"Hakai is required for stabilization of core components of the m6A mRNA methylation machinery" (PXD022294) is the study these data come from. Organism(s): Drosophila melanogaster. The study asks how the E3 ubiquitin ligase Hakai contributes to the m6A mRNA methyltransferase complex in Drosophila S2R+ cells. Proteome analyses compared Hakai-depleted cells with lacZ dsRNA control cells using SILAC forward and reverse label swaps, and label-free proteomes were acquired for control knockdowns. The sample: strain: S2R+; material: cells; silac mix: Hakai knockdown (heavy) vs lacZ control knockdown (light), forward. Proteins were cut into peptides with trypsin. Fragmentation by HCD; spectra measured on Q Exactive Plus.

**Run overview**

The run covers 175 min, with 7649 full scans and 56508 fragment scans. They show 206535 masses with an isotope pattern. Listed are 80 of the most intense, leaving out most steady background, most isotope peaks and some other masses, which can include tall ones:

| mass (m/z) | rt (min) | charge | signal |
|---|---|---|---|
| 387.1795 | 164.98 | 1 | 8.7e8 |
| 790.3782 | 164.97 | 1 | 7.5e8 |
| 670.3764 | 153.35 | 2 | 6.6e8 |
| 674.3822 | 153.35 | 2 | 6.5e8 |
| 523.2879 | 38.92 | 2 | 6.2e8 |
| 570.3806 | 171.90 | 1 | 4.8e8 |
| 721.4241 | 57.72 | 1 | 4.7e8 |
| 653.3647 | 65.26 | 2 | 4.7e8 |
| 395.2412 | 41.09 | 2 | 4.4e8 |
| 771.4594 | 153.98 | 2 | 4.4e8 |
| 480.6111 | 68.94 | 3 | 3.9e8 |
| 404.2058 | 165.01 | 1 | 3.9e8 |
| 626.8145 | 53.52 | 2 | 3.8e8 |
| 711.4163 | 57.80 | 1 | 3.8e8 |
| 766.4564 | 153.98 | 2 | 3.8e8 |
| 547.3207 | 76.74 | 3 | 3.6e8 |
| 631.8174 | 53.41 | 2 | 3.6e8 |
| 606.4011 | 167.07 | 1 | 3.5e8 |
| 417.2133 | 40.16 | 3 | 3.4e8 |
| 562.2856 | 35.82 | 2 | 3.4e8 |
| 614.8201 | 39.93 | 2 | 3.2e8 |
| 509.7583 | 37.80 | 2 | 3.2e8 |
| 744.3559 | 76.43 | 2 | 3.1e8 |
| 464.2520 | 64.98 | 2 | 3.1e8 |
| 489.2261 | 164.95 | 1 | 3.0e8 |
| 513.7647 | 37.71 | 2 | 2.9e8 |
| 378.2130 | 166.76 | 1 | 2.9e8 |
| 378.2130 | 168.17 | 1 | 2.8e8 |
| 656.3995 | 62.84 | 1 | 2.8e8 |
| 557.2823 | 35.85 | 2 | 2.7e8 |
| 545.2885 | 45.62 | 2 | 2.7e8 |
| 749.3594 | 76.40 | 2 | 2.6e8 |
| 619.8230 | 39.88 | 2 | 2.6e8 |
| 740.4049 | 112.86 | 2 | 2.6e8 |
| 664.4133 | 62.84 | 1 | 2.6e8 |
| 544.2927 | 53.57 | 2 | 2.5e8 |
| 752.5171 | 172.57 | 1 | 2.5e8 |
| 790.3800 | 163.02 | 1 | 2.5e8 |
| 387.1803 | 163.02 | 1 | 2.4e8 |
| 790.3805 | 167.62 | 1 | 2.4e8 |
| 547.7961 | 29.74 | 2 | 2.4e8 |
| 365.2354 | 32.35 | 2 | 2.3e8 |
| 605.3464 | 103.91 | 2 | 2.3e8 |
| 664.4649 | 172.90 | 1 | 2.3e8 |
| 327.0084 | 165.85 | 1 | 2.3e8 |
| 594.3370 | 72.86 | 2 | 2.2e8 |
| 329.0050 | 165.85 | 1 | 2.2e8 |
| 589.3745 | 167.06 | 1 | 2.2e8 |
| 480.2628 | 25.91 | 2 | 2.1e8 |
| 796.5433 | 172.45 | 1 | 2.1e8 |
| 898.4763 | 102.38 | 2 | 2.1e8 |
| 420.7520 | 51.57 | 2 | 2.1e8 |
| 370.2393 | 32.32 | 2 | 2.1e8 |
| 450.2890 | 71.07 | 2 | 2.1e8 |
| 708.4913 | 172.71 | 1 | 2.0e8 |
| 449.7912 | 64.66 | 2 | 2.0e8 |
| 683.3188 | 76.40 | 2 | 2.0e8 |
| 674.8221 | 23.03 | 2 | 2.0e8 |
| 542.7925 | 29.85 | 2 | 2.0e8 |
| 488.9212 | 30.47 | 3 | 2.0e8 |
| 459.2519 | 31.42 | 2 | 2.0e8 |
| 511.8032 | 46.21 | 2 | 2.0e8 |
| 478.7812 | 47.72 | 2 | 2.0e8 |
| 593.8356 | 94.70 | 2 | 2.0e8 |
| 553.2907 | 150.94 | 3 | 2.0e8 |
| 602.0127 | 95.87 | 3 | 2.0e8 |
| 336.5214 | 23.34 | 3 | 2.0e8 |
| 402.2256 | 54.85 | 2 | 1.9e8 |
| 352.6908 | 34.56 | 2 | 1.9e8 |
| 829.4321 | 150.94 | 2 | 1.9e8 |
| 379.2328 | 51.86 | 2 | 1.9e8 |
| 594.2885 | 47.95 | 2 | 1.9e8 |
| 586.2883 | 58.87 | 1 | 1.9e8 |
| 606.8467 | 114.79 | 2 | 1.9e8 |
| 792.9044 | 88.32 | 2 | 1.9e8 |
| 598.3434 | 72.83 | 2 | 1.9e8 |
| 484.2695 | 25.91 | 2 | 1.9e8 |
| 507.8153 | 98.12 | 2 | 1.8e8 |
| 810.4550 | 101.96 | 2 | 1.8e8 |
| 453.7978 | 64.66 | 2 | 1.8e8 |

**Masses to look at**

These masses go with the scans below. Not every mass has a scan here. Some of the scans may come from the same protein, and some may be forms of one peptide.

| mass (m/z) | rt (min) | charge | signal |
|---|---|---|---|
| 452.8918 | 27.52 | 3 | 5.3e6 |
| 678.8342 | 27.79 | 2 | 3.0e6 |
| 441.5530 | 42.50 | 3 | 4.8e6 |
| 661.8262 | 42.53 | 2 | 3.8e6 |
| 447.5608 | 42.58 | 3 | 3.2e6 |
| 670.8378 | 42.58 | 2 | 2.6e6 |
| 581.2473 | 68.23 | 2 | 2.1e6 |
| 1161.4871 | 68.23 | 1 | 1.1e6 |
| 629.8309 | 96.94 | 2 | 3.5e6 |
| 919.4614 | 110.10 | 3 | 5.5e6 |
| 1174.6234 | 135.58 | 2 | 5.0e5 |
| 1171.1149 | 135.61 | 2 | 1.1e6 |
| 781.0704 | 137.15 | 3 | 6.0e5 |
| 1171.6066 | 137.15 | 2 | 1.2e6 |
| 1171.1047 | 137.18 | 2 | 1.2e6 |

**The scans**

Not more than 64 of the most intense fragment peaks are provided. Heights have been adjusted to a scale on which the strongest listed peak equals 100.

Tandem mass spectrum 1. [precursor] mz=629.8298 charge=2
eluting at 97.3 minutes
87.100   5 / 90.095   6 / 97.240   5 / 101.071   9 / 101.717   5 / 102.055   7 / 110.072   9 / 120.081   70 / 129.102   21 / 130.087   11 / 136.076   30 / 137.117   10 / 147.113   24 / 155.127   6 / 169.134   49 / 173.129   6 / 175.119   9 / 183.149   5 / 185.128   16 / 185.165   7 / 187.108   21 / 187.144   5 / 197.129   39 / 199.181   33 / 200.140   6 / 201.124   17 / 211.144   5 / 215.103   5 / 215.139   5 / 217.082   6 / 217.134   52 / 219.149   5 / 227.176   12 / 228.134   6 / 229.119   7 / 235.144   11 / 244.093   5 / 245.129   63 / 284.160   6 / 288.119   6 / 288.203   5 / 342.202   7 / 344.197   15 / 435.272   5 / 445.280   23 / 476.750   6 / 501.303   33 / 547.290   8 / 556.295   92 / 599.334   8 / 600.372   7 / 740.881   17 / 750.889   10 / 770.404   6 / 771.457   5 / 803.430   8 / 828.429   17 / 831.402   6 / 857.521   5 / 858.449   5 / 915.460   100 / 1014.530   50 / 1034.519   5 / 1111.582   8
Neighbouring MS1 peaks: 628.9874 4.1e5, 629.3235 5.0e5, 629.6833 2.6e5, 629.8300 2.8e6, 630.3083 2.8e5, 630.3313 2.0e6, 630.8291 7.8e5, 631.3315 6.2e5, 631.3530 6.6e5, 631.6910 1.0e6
Peak identities: F immonium = 120.081; y1-H2O = 129.102; y1-NH3 = 130.087; y1 = 147.113; internal-PV-CO = 169.134; internal-VS = 187.108; internal-PV = 197.129; a2 = 217.134; b2 = 245.129; internal-PVS = 284.160; b3 = 344.197; y5 = 501.303; y10-H2O++ = 547.290; y10++ = 556.295; y6 = 600.372; y7 = 828.429; y8 = 915.460; y9 = 1014.530; y10 = 1111.582
Rank 1: FPVSC[Nethylmaleimide]VPTGVK (99%)

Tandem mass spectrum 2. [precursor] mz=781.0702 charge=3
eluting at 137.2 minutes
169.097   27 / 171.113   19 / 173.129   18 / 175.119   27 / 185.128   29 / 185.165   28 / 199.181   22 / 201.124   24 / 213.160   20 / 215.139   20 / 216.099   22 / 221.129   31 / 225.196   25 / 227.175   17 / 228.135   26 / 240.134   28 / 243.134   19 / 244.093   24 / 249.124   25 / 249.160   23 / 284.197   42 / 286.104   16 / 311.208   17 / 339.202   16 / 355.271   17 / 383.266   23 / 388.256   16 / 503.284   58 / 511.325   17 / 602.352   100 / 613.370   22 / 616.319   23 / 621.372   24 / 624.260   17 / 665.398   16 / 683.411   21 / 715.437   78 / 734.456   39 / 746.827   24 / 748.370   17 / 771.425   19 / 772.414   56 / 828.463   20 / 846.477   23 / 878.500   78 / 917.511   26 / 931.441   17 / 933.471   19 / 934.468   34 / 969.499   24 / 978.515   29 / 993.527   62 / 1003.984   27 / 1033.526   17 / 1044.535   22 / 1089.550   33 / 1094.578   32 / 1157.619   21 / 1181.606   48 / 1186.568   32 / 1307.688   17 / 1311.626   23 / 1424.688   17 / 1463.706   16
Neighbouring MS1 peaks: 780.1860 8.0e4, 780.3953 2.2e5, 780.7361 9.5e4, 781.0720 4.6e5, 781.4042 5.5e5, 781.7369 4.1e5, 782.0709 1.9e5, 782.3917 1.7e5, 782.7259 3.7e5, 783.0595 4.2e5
Peak identities: b2 = 171.113; internal-LV-CO = 185.165; internal-LV = 213.160; internal-GAS = 216.099; internal-VQ = 228.135; internal-DQ = 244.093; b3 = 284.197; a4 = 355.271; b4 = 383.266; y3 = 388.256; y4 = 503.284; b5 = 511.325; y5 = 602.352; b7-H2O = 665.398; b7 = 683.411; y6 = 715.437; y14++ = 748.370; b8-H2O = 828.463; b8 = 846.477; y7 = 878.500; b9 = 917.511; y8 = 993.527; b11 = 1089.550; y9 = 1094.578; y10 = 1181.606; y13 = 1424.688; b15 = 1463.706
Rank 1: LGLVQTAYAN[Deamidated]GASTDYIVDQLK (95%)

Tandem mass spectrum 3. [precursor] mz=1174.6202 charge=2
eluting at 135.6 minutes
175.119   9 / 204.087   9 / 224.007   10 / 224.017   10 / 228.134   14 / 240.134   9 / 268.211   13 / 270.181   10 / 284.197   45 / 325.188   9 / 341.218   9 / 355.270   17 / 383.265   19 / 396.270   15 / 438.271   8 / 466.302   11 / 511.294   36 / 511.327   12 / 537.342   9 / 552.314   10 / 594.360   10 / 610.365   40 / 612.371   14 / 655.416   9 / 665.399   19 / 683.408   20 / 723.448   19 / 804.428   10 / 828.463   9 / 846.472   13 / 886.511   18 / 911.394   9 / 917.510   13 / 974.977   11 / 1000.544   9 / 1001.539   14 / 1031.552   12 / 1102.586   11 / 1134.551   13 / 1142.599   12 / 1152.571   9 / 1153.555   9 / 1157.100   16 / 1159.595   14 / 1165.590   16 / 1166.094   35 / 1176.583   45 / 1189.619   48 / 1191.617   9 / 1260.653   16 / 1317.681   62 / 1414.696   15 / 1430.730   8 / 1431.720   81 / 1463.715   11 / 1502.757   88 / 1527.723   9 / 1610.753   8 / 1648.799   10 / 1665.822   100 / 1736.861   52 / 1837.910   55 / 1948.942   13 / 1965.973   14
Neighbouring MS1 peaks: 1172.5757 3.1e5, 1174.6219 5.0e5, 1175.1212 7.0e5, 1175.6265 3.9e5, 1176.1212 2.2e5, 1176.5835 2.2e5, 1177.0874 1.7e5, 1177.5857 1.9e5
Relative to scan 2, the neutral mass is about 7.04 Da heavier. The peaks in common include that scan's b3, b4, b5, b7, b8 and b9. Shifted by that mass: scan 2's y13 to 1431.720.
Peak identities: internal-VQ = 228.134; y2 = 268.211; internal-GLV = 270.181; b3 = 284.197; internal-LVQ = 341.218; a4 = 355.270; b4 = 383.265; y3 = 396.270; y4 = 511.294; b5 = 511.327; b6-H2O = 594.360; y5 = 610.365; b6 = 612.371; a7 = 655.416; b7-H2O = 665.399; b7 = 683.408; y6 = 723.448; b8-H2O = 828.463; b8 = 846.472; y7 = 886.511; b9 = 917.510; y18-NH3++ = 974.977; y8 = 1001.539; b10 = 1031.552; y9 = 1102.586; precursor-NH3++ = 1166.094; y10 = 1189.619; y11 = 1260.653; y12 = 1317.681; y13-NH3 = 1414.696; y13 = 1431.720; y14 = 1502.757; y15-NH3 = 1648.799; y15 = 1665.822; y16 = 1736.861; y18-NH3 = 1948.942; y18 = 1965.973
Rank 1: LGLVQTAYANGASTDYIVDQLK[Label:13C(6)15N(2)] (99%)

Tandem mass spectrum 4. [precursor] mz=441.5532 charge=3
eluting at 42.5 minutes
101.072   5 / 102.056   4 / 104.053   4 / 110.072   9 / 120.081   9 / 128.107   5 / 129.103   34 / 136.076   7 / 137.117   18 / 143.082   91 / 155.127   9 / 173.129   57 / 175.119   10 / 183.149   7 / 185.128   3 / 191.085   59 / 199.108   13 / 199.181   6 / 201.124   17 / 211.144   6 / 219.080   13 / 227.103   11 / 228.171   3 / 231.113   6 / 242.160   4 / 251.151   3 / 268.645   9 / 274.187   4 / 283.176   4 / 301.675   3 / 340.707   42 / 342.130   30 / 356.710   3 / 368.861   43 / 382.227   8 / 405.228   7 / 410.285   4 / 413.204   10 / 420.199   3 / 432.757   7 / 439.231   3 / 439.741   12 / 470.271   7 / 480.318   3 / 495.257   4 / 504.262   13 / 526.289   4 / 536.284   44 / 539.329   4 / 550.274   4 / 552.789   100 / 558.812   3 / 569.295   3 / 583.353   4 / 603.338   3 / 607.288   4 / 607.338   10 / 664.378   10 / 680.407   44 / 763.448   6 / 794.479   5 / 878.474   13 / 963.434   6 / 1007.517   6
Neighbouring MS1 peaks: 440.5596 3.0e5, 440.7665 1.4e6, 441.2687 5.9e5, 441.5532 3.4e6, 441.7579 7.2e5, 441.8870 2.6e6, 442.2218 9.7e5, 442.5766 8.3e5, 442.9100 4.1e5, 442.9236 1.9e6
Peak identities: E immonium = 102.056; M immonium = 104.053; Y immonium = 136.076; y1 = 175.119; a2 = 191.085; b2 = 219.080; y4++ = 268.645; internal-PED = 342.130; y9+++ = 368.861; y6++ = 382.227; y3 = 439.231; y7++ = 439.741; y8-H2O++ = 495.257; y8++ = 504.262; y4 = 536.284; y9++ = 552.789; internal-PEDVK = 569.295; y5 = 664.378; y6 = 763.448; y7 = 878.474; y8 = 1007.517
Rank 1: SMPEDVKPYTR (99%)

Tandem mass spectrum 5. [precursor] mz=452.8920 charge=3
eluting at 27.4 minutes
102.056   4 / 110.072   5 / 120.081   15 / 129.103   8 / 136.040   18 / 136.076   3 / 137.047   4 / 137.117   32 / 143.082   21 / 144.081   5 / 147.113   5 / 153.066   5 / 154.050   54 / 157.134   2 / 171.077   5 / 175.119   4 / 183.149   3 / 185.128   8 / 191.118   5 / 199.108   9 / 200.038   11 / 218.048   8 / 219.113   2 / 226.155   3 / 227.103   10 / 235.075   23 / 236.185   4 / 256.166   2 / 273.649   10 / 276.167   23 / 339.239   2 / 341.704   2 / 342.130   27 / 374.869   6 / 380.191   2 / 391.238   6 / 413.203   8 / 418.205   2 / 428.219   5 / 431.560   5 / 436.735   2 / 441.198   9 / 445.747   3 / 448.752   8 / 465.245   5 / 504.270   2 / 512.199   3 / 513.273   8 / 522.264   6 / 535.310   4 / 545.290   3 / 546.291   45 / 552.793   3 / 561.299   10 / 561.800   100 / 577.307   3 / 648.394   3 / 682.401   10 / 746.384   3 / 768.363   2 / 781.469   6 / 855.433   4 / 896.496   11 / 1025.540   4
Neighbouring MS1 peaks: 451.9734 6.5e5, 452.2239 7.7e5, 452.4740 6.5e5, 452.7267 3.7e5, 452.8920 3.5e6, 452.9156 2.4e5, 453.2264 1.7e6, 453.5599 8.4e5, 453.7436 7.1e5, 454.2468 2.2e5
Peak identities: E immonium = 102.056; Y immonium = 136.076; b2-CH4SO = 171.077; y1 = 185.128; b2 = 235.075; y4++ = 273.649; y5++ = 341.704; internal-PED = 342.130; y9+++ = 374.869; y6++ = 391.238; precursor-CH4SO+++ = 431.560; internal-PEDV = 441.198; y7++ = 448.752; y8-H2O++ = 504.270; b5-CH4SO = 512.199; y8++ = 513.273; y4 = 546.291; y9-H2O++ = 552.793; y9++ = 561.800; internal-PEDVK[Label:13C(6)15N(2)] = 577.307; y5 = 682.401; y6 = 781.469; y7 = 896.496; y8 = 1025.540
Rank 1: SM[Oxidation]PEDVK[Label:13C(6)15N(2)]PYTR[Label:13C(6)15N(4)] (99%)

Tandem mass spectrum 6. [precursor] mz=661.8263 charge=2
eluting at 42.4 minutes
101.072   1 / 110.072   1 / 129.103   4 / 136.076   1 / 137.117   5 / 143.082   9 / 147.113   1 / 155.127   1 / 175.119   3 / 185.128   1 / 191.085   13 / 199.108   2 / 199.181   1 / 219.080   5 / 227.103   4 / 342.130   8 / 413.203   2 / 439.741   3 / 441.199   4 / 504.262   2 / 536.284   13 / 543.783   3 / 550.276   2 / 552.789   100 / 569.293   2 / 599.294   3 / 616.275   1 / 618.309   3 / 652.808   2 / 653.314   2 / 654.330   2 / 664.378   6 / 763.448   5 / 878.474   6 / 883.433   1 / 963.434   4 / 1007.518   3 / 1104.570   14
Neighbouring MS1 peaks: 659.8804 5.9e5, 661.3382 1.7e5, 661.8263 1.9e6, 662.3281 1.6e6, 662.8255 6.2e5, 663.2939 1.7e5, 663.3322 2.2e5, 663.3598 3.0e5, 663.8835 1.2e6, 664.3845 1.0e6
The same neutral mass as scan 4, at another charge and at about the same time. Recurring here: that scan's y4, y5, y6, y7, y7++, y8, y8++ and y9++.
Peak identities: Y immonium = 136.076; y1 = 175.119; a2 = 191.085; internal-PE-CO = 199.108; b2 = 219.080; internal-PE = 227.103; internal-PED = 342.130; y7++ = 439.741; internal-PEDV = 441.199; y8++ = 504.262; y4 = 536.284; y9-H2O++ = 543.783; y9++ = 552.789; internal-PEDVK = 569.293; y10++ = 618.309; precursor-NH3++ = 653.314; y5 = 664.378; y6 = 763.448; y7 = 878.474; y8 = 1007.518; y9 = 1104.570
Rank 1: SMPEDVKPYTR (99%)

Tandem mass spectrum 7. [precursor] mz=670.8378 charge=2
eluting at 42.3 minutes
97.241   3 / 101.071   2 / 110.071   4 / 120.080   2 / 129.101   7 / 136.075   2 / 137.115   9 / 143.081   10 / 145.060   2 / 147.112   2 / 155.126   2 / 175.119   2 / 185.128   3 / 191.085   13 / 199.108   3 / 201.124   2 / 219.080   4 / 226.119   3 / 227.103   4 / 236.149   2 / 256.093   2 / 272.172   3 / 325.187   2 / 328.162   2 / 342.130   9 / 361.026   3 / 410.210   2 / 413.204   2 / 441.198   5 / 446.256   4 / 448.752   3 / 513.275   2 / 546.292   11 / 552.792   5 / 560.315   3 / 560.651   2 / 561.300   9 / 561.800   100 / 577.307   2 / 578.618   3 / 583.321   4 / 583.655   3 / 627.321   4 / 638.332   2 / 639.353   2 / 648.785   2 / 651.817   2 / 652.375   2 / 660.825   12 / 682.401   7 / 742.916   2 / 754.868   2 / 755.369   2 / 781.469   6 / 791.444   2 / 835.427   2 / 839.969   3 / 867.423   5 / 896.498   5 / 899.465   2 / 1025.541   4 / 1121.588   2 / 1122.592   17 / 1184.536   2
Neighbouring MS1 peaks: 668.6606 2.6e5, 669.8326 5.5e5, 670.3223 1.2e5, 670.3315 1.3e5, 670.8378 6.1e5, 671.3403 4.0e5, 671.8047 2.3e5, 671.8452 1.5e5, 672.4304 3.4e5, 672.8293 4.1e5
Against scan 5, the neutral mass is about 15.99 Da lighter. Shared peaks include that scan's y4, y5, y6, y7, y7++, y8, y8++ and y9++. Moved by the same mass: scan 5's b2 to 219.080.
Peak identities: Y immonium = 136.075; y1 = 185.128; a2 = 191.085; internal-PE-CO = 199.108; b2 = 219.080; internal-PE = 227.103; internal-PED = 342.130; internal-PEDV = 441.198; y7++ = 448.752; y8++ = 513.275; y4 = 546.292; y9-H2O++ = 552.792; y9++ = 561.800; internal-PEDVK[Label:13C(6)15N(2)] = 577.307; y10++ = 627.321; y5 = 682.401; y6 = 781.469; y7 = 896.498; y8 = 1025.541; y9 = 1122.592
Rank 1: SMPEDVK[Label:13C(6)15N(2)]PYTR[Label:13C(6)15N(4)] (99%)

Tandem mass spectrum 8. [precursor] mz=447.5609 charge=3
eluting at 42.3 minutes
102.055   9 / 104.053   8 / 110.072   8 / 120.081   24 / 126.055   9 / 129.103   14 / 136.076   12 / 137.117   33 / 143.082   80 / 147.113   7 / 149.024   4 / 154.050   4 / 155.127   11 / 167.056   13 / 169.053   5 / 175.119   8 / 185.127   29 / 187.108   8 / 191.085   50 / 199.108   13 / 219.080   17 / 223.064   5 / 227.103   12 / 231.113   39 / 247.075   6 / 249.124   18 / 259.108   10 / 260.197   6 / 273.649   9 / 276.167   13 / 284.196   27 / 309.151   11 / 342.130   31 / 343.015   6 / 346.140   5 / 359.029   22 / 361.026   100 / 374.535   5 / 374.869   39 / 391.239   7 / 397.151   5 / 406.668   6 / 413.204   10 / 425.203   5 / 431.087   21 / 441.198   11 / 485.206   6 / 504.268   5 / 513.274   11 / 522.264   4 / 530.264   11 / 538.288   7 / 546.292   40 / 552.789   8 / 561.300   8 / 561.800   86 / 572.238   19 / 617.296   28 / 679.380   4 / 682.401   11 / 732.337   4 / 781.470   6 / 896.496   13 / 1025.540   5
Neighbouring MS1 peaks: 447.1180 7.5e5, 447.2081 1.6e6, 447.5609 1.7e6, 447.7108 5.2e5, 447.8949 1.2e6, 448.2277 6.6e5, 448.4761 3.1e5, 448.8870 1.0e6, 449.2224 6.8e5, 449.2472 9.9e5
The same neutral mass as scan 7, in a different charge state and at about the same time. Shared peaks include scan 7's y1, y4, y5, y6, y7, y8, y8++ and y9++.
Peak identities: E immonium = 102.055; M immonium = 104.053; Y immonium = 136.076; y1 = 185.127; a2 = 191.085; b2 = 219.080; y4++ = 273.649; internal-PED = 342.130; y9+++ = 374.869; y6++ = 391.239; internal-PEDV = 441.198; y8-H2O++ = 504.268; y8++ = 513.274; y4 = 546.292; y9-H2O++ = 552.789; y9++ = 561.800; y5 = 682.401; y6 = 781.470; y7 = 896.496; y8 = 1025.540
Rank 1: SMPEDVK[Label:13C(6)15N(2)]PYTR[Label:13C(6)15N(4)] (99%)

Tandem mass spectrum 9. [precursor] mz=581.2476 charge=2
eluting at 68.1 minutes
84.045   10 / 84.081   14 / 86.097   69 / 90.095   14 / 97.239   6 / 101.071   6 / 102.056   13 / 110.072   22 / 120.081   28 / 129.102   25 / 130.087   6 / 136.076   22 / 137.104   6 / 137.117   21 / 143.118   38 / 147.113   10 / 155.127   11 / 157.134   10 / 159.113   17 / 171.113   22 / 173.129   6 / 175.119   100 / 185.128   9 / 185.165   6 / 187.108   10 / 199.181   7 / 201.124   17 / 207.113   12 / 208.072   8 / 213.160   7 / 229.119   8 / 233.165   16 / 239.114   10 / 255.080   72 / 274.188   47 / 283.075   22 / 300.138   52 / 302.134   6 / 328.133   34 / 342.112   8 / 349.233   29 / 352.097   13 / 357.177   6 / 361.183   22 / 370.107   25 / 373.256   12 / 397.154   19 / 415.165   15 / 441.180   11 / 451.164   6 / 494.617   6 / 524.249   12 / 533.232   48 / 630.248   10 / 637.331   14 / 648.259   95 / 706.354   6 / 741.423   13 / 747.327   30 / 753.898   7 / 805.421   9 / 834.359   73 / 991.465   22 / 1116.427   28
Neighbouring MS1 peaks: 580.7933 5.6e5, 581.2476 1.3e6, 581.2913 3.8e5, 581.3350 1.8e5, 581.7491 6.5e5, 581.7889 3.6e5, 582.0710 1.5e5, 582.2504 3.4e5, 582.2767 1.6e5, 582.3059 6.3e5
Peak identities: y1 = 175.119; a2 = 300.138; internal-SVD = 302.134; b2 = 328.133; y3 = 361.183; b3-H2O = 397.154; b3 = 415.165; y5 = 533.232; y6-H2O = 630.248; y6 = 648.259; y7 = 747.327; y8 = 834.359
Rank 1: C[Nethylmaleimide]VSVDGDADR (99%)

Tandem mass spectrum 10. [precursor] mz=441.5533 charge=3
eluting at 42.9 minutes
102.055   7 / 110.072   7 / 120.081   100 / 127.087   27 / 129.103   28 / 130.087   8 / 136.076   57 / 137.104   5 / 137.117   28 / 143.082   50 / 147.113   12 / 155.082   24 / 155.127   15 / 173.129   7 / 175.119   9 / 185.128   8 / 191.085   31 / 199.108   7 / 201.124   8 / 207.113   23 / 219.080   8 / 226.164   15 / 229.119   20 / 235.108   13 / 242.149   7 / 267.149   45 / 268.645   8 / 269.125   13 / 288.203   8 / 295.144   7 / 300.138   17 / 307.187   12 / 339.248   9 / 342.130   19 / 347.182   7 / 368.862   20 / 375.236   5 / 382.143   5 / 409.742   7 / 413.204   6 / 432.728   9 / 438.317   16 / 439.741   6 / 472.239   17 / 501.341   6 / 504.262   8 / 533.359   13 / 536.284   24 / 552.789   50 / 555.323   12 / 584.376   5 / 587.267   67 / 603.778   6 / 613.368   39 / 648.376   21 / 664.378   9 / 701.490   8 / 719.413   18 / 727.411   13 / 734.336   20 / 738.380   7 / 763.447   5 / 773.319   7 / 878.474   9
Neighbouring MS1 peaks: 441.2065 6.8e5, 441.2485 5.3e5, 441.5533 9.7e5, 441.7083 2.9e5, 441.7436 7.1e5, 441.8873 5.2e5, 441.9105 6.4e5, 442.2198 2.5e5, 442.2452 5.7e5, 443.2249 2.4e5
The same neutral mass as scan 6, at another charge. Recurring here: that scan's y1, y4, y5, y6, y7, y7++, y8++ and y9++.
Peak identities: E immonium = 102.055; Y immonium = 136.076; y1 = 175.119; a2 = 191.085; b2 = 219.080; y4++ = 268.645; internal-PED = 342.130; y9+++ = 368.862; y7++ = 439.741; internal-EDVK = 472.239; y8++ = 504.262; y4 = 536.284; y9++ = 552.789; y5 = 664.378; y6 = 763.447; y7 = 878.474
Rank 1: SMPEDVKPYTR (99%)

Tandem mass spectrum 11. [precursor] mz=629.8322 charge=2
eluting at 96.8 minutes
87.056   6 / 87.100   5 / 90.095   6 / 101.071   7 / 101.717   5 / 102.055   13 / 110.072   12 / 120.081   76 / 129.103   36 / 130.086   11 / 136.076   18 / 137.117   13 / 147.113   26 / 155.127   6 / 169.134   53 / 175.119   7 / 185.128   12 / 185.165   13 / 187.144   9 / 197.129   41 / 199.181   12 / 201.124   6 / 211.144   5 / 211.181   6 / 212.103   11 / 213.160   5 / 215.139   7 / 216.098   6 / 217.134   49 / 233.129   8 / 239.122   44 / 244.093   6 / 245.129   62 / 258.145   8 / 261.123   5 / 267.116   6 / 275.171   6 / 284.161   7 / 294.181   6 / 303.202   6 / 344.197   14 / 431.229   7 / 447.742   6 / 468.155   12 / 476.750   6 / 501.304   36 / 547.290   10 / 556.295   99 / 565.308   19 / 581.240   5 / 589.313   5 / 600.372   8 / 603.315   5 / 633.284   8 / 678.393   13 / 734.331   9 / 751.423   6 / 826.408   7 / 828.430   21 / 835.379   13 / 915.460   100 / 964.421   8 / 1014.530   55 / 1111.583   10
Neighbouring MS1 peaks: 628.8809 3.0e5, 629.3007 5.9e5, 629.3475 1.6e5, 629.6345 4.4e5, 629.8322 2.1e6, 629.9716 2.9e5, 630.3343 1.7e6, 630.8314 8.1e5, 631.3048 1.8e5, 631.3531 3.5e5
The same precursor as scan 1 and at about the same time. Recurring here: that scan's y1, y5, y6, y7, y8, y9, y10 and y10++.
Peak identities: F immonium = 120.081; y1-H2O = 129.103; y1-NH3 = 130.086; y1 = 147.113; internal-PV-CO = 169.134; internal-PV = 197.129; a2 = 217.134; b2 = 245.129; internal-TGV = 258.145; internal-PVS = 284.161; y3 = 303.202; b3 = 344.197; b4 = 431.229; y5 = 501.304; y10-H2O++ = 547.290; y10++ = 556.295; y6 = 600.372; y7 = 828.430; y8 = 915.460; y9 = 1014.530; y10 = 1111.583
Rank 1: FPVSC[Nethylmaleimide]VPTGVK (99%)

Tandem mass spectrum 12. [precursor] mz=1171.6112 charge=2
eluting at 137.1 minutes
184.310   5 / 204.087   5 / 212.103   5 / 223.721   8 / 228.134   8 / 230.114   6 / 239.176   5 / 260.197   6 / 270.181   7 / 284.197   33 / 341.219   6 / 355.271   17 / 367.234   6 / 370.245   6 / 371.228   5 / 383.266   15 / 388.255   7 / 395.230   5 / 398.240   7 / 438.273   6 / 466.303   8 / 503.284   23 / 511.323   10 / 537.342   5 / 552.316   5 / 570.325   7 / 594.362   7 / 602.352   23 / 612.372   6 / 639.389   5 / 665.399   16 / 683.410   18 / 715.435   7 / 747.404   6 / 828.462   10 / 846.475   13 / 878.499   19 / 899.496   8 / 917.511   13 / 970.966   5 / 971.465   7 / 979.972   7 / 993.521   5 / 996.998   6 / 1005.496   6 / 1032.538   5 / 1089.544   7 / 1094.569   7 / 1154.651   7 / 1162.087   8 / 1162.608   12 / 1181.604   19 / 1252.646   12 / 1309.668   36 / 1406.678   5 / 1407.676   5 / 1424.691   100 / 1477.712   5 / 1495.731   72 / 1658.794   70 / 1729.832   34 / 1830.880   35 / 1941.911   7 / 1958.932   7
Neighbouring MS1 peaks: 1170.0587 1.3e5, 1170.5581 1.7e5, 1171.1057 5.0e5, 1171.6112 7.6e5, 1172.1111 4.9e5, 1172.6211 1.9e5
Peak identities: internal-QT-H2O = 212.103; internal-VQ = 228.134; internal-QT = 230.114; y2 = 260.197; internal-GLV = 270.181; b3 = 284.197; internal-LVQ = 341.219; a4 = 355.271; y3-H2O = 370.245; y3-NH3 = 371.228; b4 = 383.266; y3 = 388.255; internal-GLVQ = 398.240; y4 = 503.284; b5 = 511.323; b6-H2O = 594.362; y5 = 602.352; b6 = 612.372; b7-H2O = 665.399; b7 = 683.410; y6 = 715.435; b8-H2O = 828.462; b8 = 846.475; y7 = 878.499; b9-H2O = 899.496; b9 = 917.511; y18-H2O++ = 970.966; y18-NH3++ = 971.465; y18++ = 979.972; y8 = 993.521; b10 = 1032.538; y9 = 1094.569; precursor-H2O++ = 1162.087; y10 = 1181.604; y11 = 1252.646; y12 = 1309.668; y13-H2O = 1406.678; y13-NH3 = 1407.676; y13 = 1424.691; y14-H2O = 1477.712; y14 = 1495.731; y15 = 1658.794; y16 = 1729.832; y17 = 1830.880; y18-NH3 = 1941.911; y18 = 1958.932
Rank 1: LGLVQTAYAN[Deamidated]GASTDYIVDQLK with an M+1 precursor (90%)

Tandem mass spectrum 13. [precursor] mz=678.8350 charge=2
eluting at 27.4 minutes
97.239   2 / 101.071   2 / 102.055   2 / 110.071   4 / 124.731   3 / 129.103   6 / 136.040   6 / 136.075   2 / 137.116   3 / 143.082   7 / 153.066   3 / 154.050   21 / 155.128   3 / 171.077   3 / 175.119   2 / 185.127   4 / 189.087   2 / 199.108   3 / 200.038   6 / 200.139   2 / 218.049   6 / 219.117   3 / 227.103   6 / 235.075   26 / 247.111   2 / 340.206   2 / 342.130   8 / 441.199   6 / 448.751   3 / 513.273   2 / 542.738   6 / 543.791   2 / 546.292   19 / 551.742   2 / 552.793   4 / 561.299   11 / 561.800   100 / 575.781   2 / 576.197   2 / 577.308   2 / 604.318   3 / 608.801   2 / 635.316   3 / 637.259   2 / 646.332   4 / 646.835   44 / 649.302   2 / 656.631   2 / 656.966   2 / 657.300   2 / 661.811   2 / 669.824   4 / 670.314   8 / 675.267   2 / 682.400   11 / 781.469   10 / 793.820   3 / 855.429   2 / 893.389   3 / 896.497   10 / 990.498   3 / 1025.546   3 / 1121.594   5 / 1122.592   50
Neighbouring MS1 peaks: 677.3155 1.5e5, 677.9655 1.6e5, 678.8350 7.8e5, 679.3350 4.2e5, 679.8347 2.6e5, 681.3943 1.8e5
The same neutral mass as scan 5, in a different charge state and at about the same time. Recurring here: scan 5's y4, y5, y6, y7, y7++, y8, y8++ and y9++.
Peak identities: E immonium = 102.055; Y immonium = 136.075; b2-CH4SO = 171.077; y1 = 185.127; internal-PE-CO = 199.108; internal-PE = 227.103; b2 = 235.075; internal-PED = 342.130; internal-PEDV = 441.199; y7++ = 448.751; y8++ = 513.273; y4 = 546.292; y9-H2O++ = 552.793; y9++ = 561.800; b5 = 576.197; internal-PEDVK[Label:13C(6)15N(2)] = 577.308; y10++ = 635.316; precursor-CH4SO++ = 646.835; precursor-H2O++ = 669.824; precursor-NH3++ = 670.314; b6 = 675.267; y5 = 682.400; y6 = 781.469; y7 = 896.497; y8 = 1025.546; y9 = 1122.592
Rank 1: SM[Oxidation]PEDVK[Label:13C(6)15N(2)]PYTR[Label:13C(6)15N(4)] (99%)

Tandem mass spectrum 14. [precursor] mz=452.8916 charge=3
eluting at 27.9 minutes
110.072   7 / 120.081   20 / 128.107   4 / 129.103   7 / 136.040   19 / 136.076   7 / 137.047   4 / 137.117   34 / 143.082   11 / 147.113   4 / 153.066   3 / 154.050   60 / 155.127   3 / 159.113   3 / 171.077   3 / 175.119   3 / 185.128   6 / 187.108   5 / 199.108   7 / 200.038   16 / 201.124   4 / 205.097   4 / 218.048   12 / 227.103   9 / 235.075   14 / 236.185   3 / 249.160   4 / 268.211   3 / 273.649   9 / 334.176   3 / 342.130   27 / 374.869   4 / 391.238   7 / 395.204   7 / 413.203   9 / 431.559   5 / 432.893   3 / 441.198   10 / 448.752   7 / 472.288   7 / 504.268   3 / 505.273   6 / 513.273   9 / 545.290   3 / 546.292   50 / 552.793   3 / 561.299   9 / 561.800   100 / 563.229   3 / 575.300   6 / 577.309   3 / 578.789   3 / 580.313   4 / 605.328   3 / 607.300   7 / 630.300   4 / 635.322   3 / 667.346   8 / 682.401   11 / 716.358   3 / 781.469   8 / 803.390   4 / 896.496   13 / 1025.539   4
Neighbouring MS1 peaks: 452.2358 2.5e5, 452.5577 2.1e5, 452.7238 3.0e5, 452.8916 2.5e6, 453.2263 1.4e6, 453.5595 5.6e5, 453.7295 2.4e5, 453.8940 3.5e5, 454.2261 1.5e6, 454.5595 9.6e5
Same precursor as scan 5 and at about the same time. The peaks in common include that scan's y6, y6++, y7, y7++, y8, y8++, y9++ and y9+++.
Peak identities: Y immonium = 136.076; b2-CH4SO = 171.077; y1 = 185.128; b2 = 235.075; y4++ = 273.649; internal-PED = 342.130; y9+++ = 374.869; y6++ = 391.238; precursor-CH4SO+++ = 431.559; internal-PEDV = 441.198; y7++ = 448.752; y8-H2O++ = 504.268; y8++ = 513.273; y4 = 546.292; y9-H2O++ = 552.793; y9++ = 561.800; internal-PEDVK[Label:13C(6)15N(2)] = 577.309; y10++ = 635.322; y5 = 682.401; y6 = 781.469; y7 = 896.496; y8 = 1025.539
Rank 1: SM[Oxidation]PEDVK[Label:13C(6)15N(2)]PYTR[Label:13C(6)15N(4)] (99%)

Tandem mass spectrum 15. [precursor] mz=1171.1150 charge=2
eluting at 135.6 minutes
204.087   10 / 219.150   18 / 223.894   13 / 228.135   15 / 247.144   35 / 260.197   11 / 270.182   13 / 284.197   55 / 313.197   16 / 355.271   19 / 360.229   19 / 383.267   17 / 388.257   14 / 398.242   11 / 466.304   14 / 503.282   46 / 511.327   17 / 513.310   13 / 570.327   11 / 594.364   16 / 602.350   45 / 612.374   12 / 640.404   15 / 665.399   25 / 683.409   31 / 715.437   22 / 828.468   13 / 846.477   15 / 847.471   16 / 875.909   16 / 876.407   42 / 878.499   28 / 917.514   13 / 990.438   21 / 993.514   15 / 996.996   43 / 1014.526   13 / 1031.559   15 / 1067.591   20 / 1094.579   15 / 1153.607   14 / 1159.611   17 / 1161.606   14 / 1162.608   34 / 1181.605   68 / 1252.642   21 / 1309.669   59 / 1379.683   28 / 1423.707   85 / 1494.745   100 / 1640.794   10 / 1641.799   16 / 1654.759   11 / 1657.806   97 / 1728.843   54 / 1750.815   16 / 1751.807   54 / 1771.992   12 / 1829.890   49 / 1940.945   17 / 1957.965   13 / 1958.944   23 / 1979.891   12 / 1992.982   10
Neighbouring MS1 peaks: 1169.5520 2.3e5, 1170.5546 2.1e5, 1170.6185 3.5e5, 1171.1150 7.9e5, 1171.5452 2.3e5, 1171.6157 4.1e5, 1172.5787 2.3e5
Peak identities: internal-VQ = 228.135; y2 = 260.197; internal-GLV = 270.182; b3 = 284.197; a4 = 355.271; b4 = 383.267; y3 = 388.257; internal-GLVQ = 398.242; y4 = 503.282; b5 = 511.327; b6-H2O = 594.364; y5 = 602.350; b6 = 612.374; b7-H2O = 665.399; b7 = 683.409; y6 = 715.437; b8-H2O = 828.468; b8 = 846.477; y7 = 878.499; b9 = 917.514; b10-NH3 = 1014.526; b10 = 1031.559; y9 = 1094.579; b12 = 1159.611; precursor-H2O++ = 1161.606; y10 = 1181.605; y11 = 1252.642; y12 = 1309.669; y13 = 1423.707; y14 = 1494.745; y15-NH3 = 1640.794; y15-NH3 13C = 1641.799; y15 = 1657.806; y16 = 1728.843; y17 = 1829.890; y18-NH3 = 1940.945; y18 = 1957.965
Rank 1: LGLVQTAYANGASTDYIVDQLK with an M+1 precursor (99%)

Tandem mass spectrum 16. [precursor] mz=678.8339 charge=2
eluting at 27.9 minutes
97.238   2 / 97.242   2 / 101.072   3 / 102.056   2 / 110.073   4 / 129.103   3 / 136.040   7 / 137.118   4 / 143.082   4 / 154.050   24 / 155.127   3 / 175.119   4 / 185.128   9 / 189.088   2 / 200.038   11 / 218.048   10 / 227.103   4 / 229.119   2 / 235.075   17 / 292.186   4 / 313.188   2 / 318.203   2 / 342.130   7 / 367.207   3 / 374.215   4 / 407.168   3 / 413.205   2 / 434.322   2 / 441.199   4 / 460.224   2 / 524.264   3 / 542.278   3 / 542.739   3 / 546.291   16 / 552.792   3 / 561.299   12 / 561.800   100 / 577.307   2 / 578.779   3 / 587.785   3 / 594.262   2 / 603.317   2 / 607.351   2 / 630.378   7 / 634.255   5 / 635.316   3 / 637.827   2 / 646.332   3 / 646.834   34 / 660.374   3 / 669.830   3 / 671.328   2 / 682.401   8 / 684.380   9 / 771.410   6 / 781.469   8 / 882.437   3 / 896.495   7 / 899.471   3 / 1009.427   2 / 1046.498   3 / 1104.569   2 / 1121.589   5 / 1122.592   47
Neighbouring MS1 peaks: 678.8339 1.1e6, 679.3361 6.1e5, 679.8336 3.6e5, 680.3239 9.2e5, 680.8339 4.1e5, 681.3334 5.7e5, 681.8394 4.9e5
The same neutral mass as scan 14, in a different charge state and at about the same time. Recurring here: that scan's b2, y1, y4, y5, y6, y7, y9++ and y10++.
Peak identities: E immonium = 102.056; y1 = 185.128; internal-PE = 227.103; b2 = 235.075; internal-PED = 342.130; internal-PEDV = 441.199; y4 = 546.291; y9-H2O++ = 552.792; y9++ = 561.800; internal-PEDVK[Label:13C(6)15N(2)] = 577.307; y10-CH4SO++ = 603.317; y10++ = 635.316; precursor-CH4SO++ = 646.834; precursor-H2O++ = 669.830; y5 = 682.401; y6 = 781.469; y7 = 896.495; y9 = 1122.592
Rank 1: SM[Oxidation]PEDVK[Label:13C(6)15N(2)]PYTR[Label:13C(6)15N(4)] (99%)

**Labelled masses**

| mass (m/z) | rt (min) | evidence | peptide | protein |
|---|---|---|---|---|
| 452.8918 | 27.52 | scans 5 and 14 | SM[Oxidation]PEDVK[Label:13C(6)15N(2)]PYTR[Label:13C(6)15N(4)] | nst |
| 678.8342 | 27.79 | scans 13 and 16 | SM[Oxidation]PEDVK[Label:13C(6)15N(2)]PYTR[Label:13C(6)15N(4)] | nst |
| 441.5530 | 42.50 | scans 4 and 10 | SMPEDVKPYTR | nst |
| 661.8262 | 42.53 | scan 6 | SMPEDVKPYTR | nst |
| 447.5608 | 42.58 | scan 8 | SMPEDVK[Label:13C(6)15N(2)]PYTR[Label:13C(6)15N(4)] | nst |
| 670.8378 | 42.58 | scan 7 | SMPEDVK[Label:13C(6)15N(2)]PYTR[Label:13C(6)15N(4)] | nst |
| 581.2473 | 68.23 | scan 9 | C[Nethylmaleimide]VSVDGDADR | nst |
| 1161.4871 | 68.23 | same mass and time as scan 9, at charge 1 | C[Nethylmaleimide]VSVDGDADR | nst |
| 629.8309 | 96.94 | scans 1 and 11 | FPVSC[Nethylmaleimide]VPTGVK | nst |
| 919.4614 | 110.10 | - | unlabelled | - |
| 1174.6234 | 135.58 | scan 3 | LGLVQTAYANGASTDYIVDQLK[Label:13C(6)15N(2)] | nst |
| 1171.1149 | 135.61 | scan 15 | LGLVQTAYANGASTDYIVDQLK with an M+1 precursor | nst |
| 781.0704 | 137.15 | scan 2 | LGLVQTAYAN[Deamidated]GASTDYIVDQLK | nst |
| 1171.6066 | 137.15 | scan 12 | LGLVQTAYAN[Deamidated]GASTDYIVDQLK with an M+1 precursor | nst |
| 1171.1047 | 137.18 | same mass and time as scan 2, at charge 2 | LGLVQTAYAN[Deamidated]GASTDYIVDQLK | nst |

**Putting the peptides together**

- Scans 1, 2, 3, 4, 5, 6, 7, 8, 9, 10, 11, 12, 13, 14, 15 and 16: 4 peptides of Phosphoacetylglucosamine mutase (nst, Q9VTZ4). These scans cover residues 268-288 and 329-361 of its 549 residues.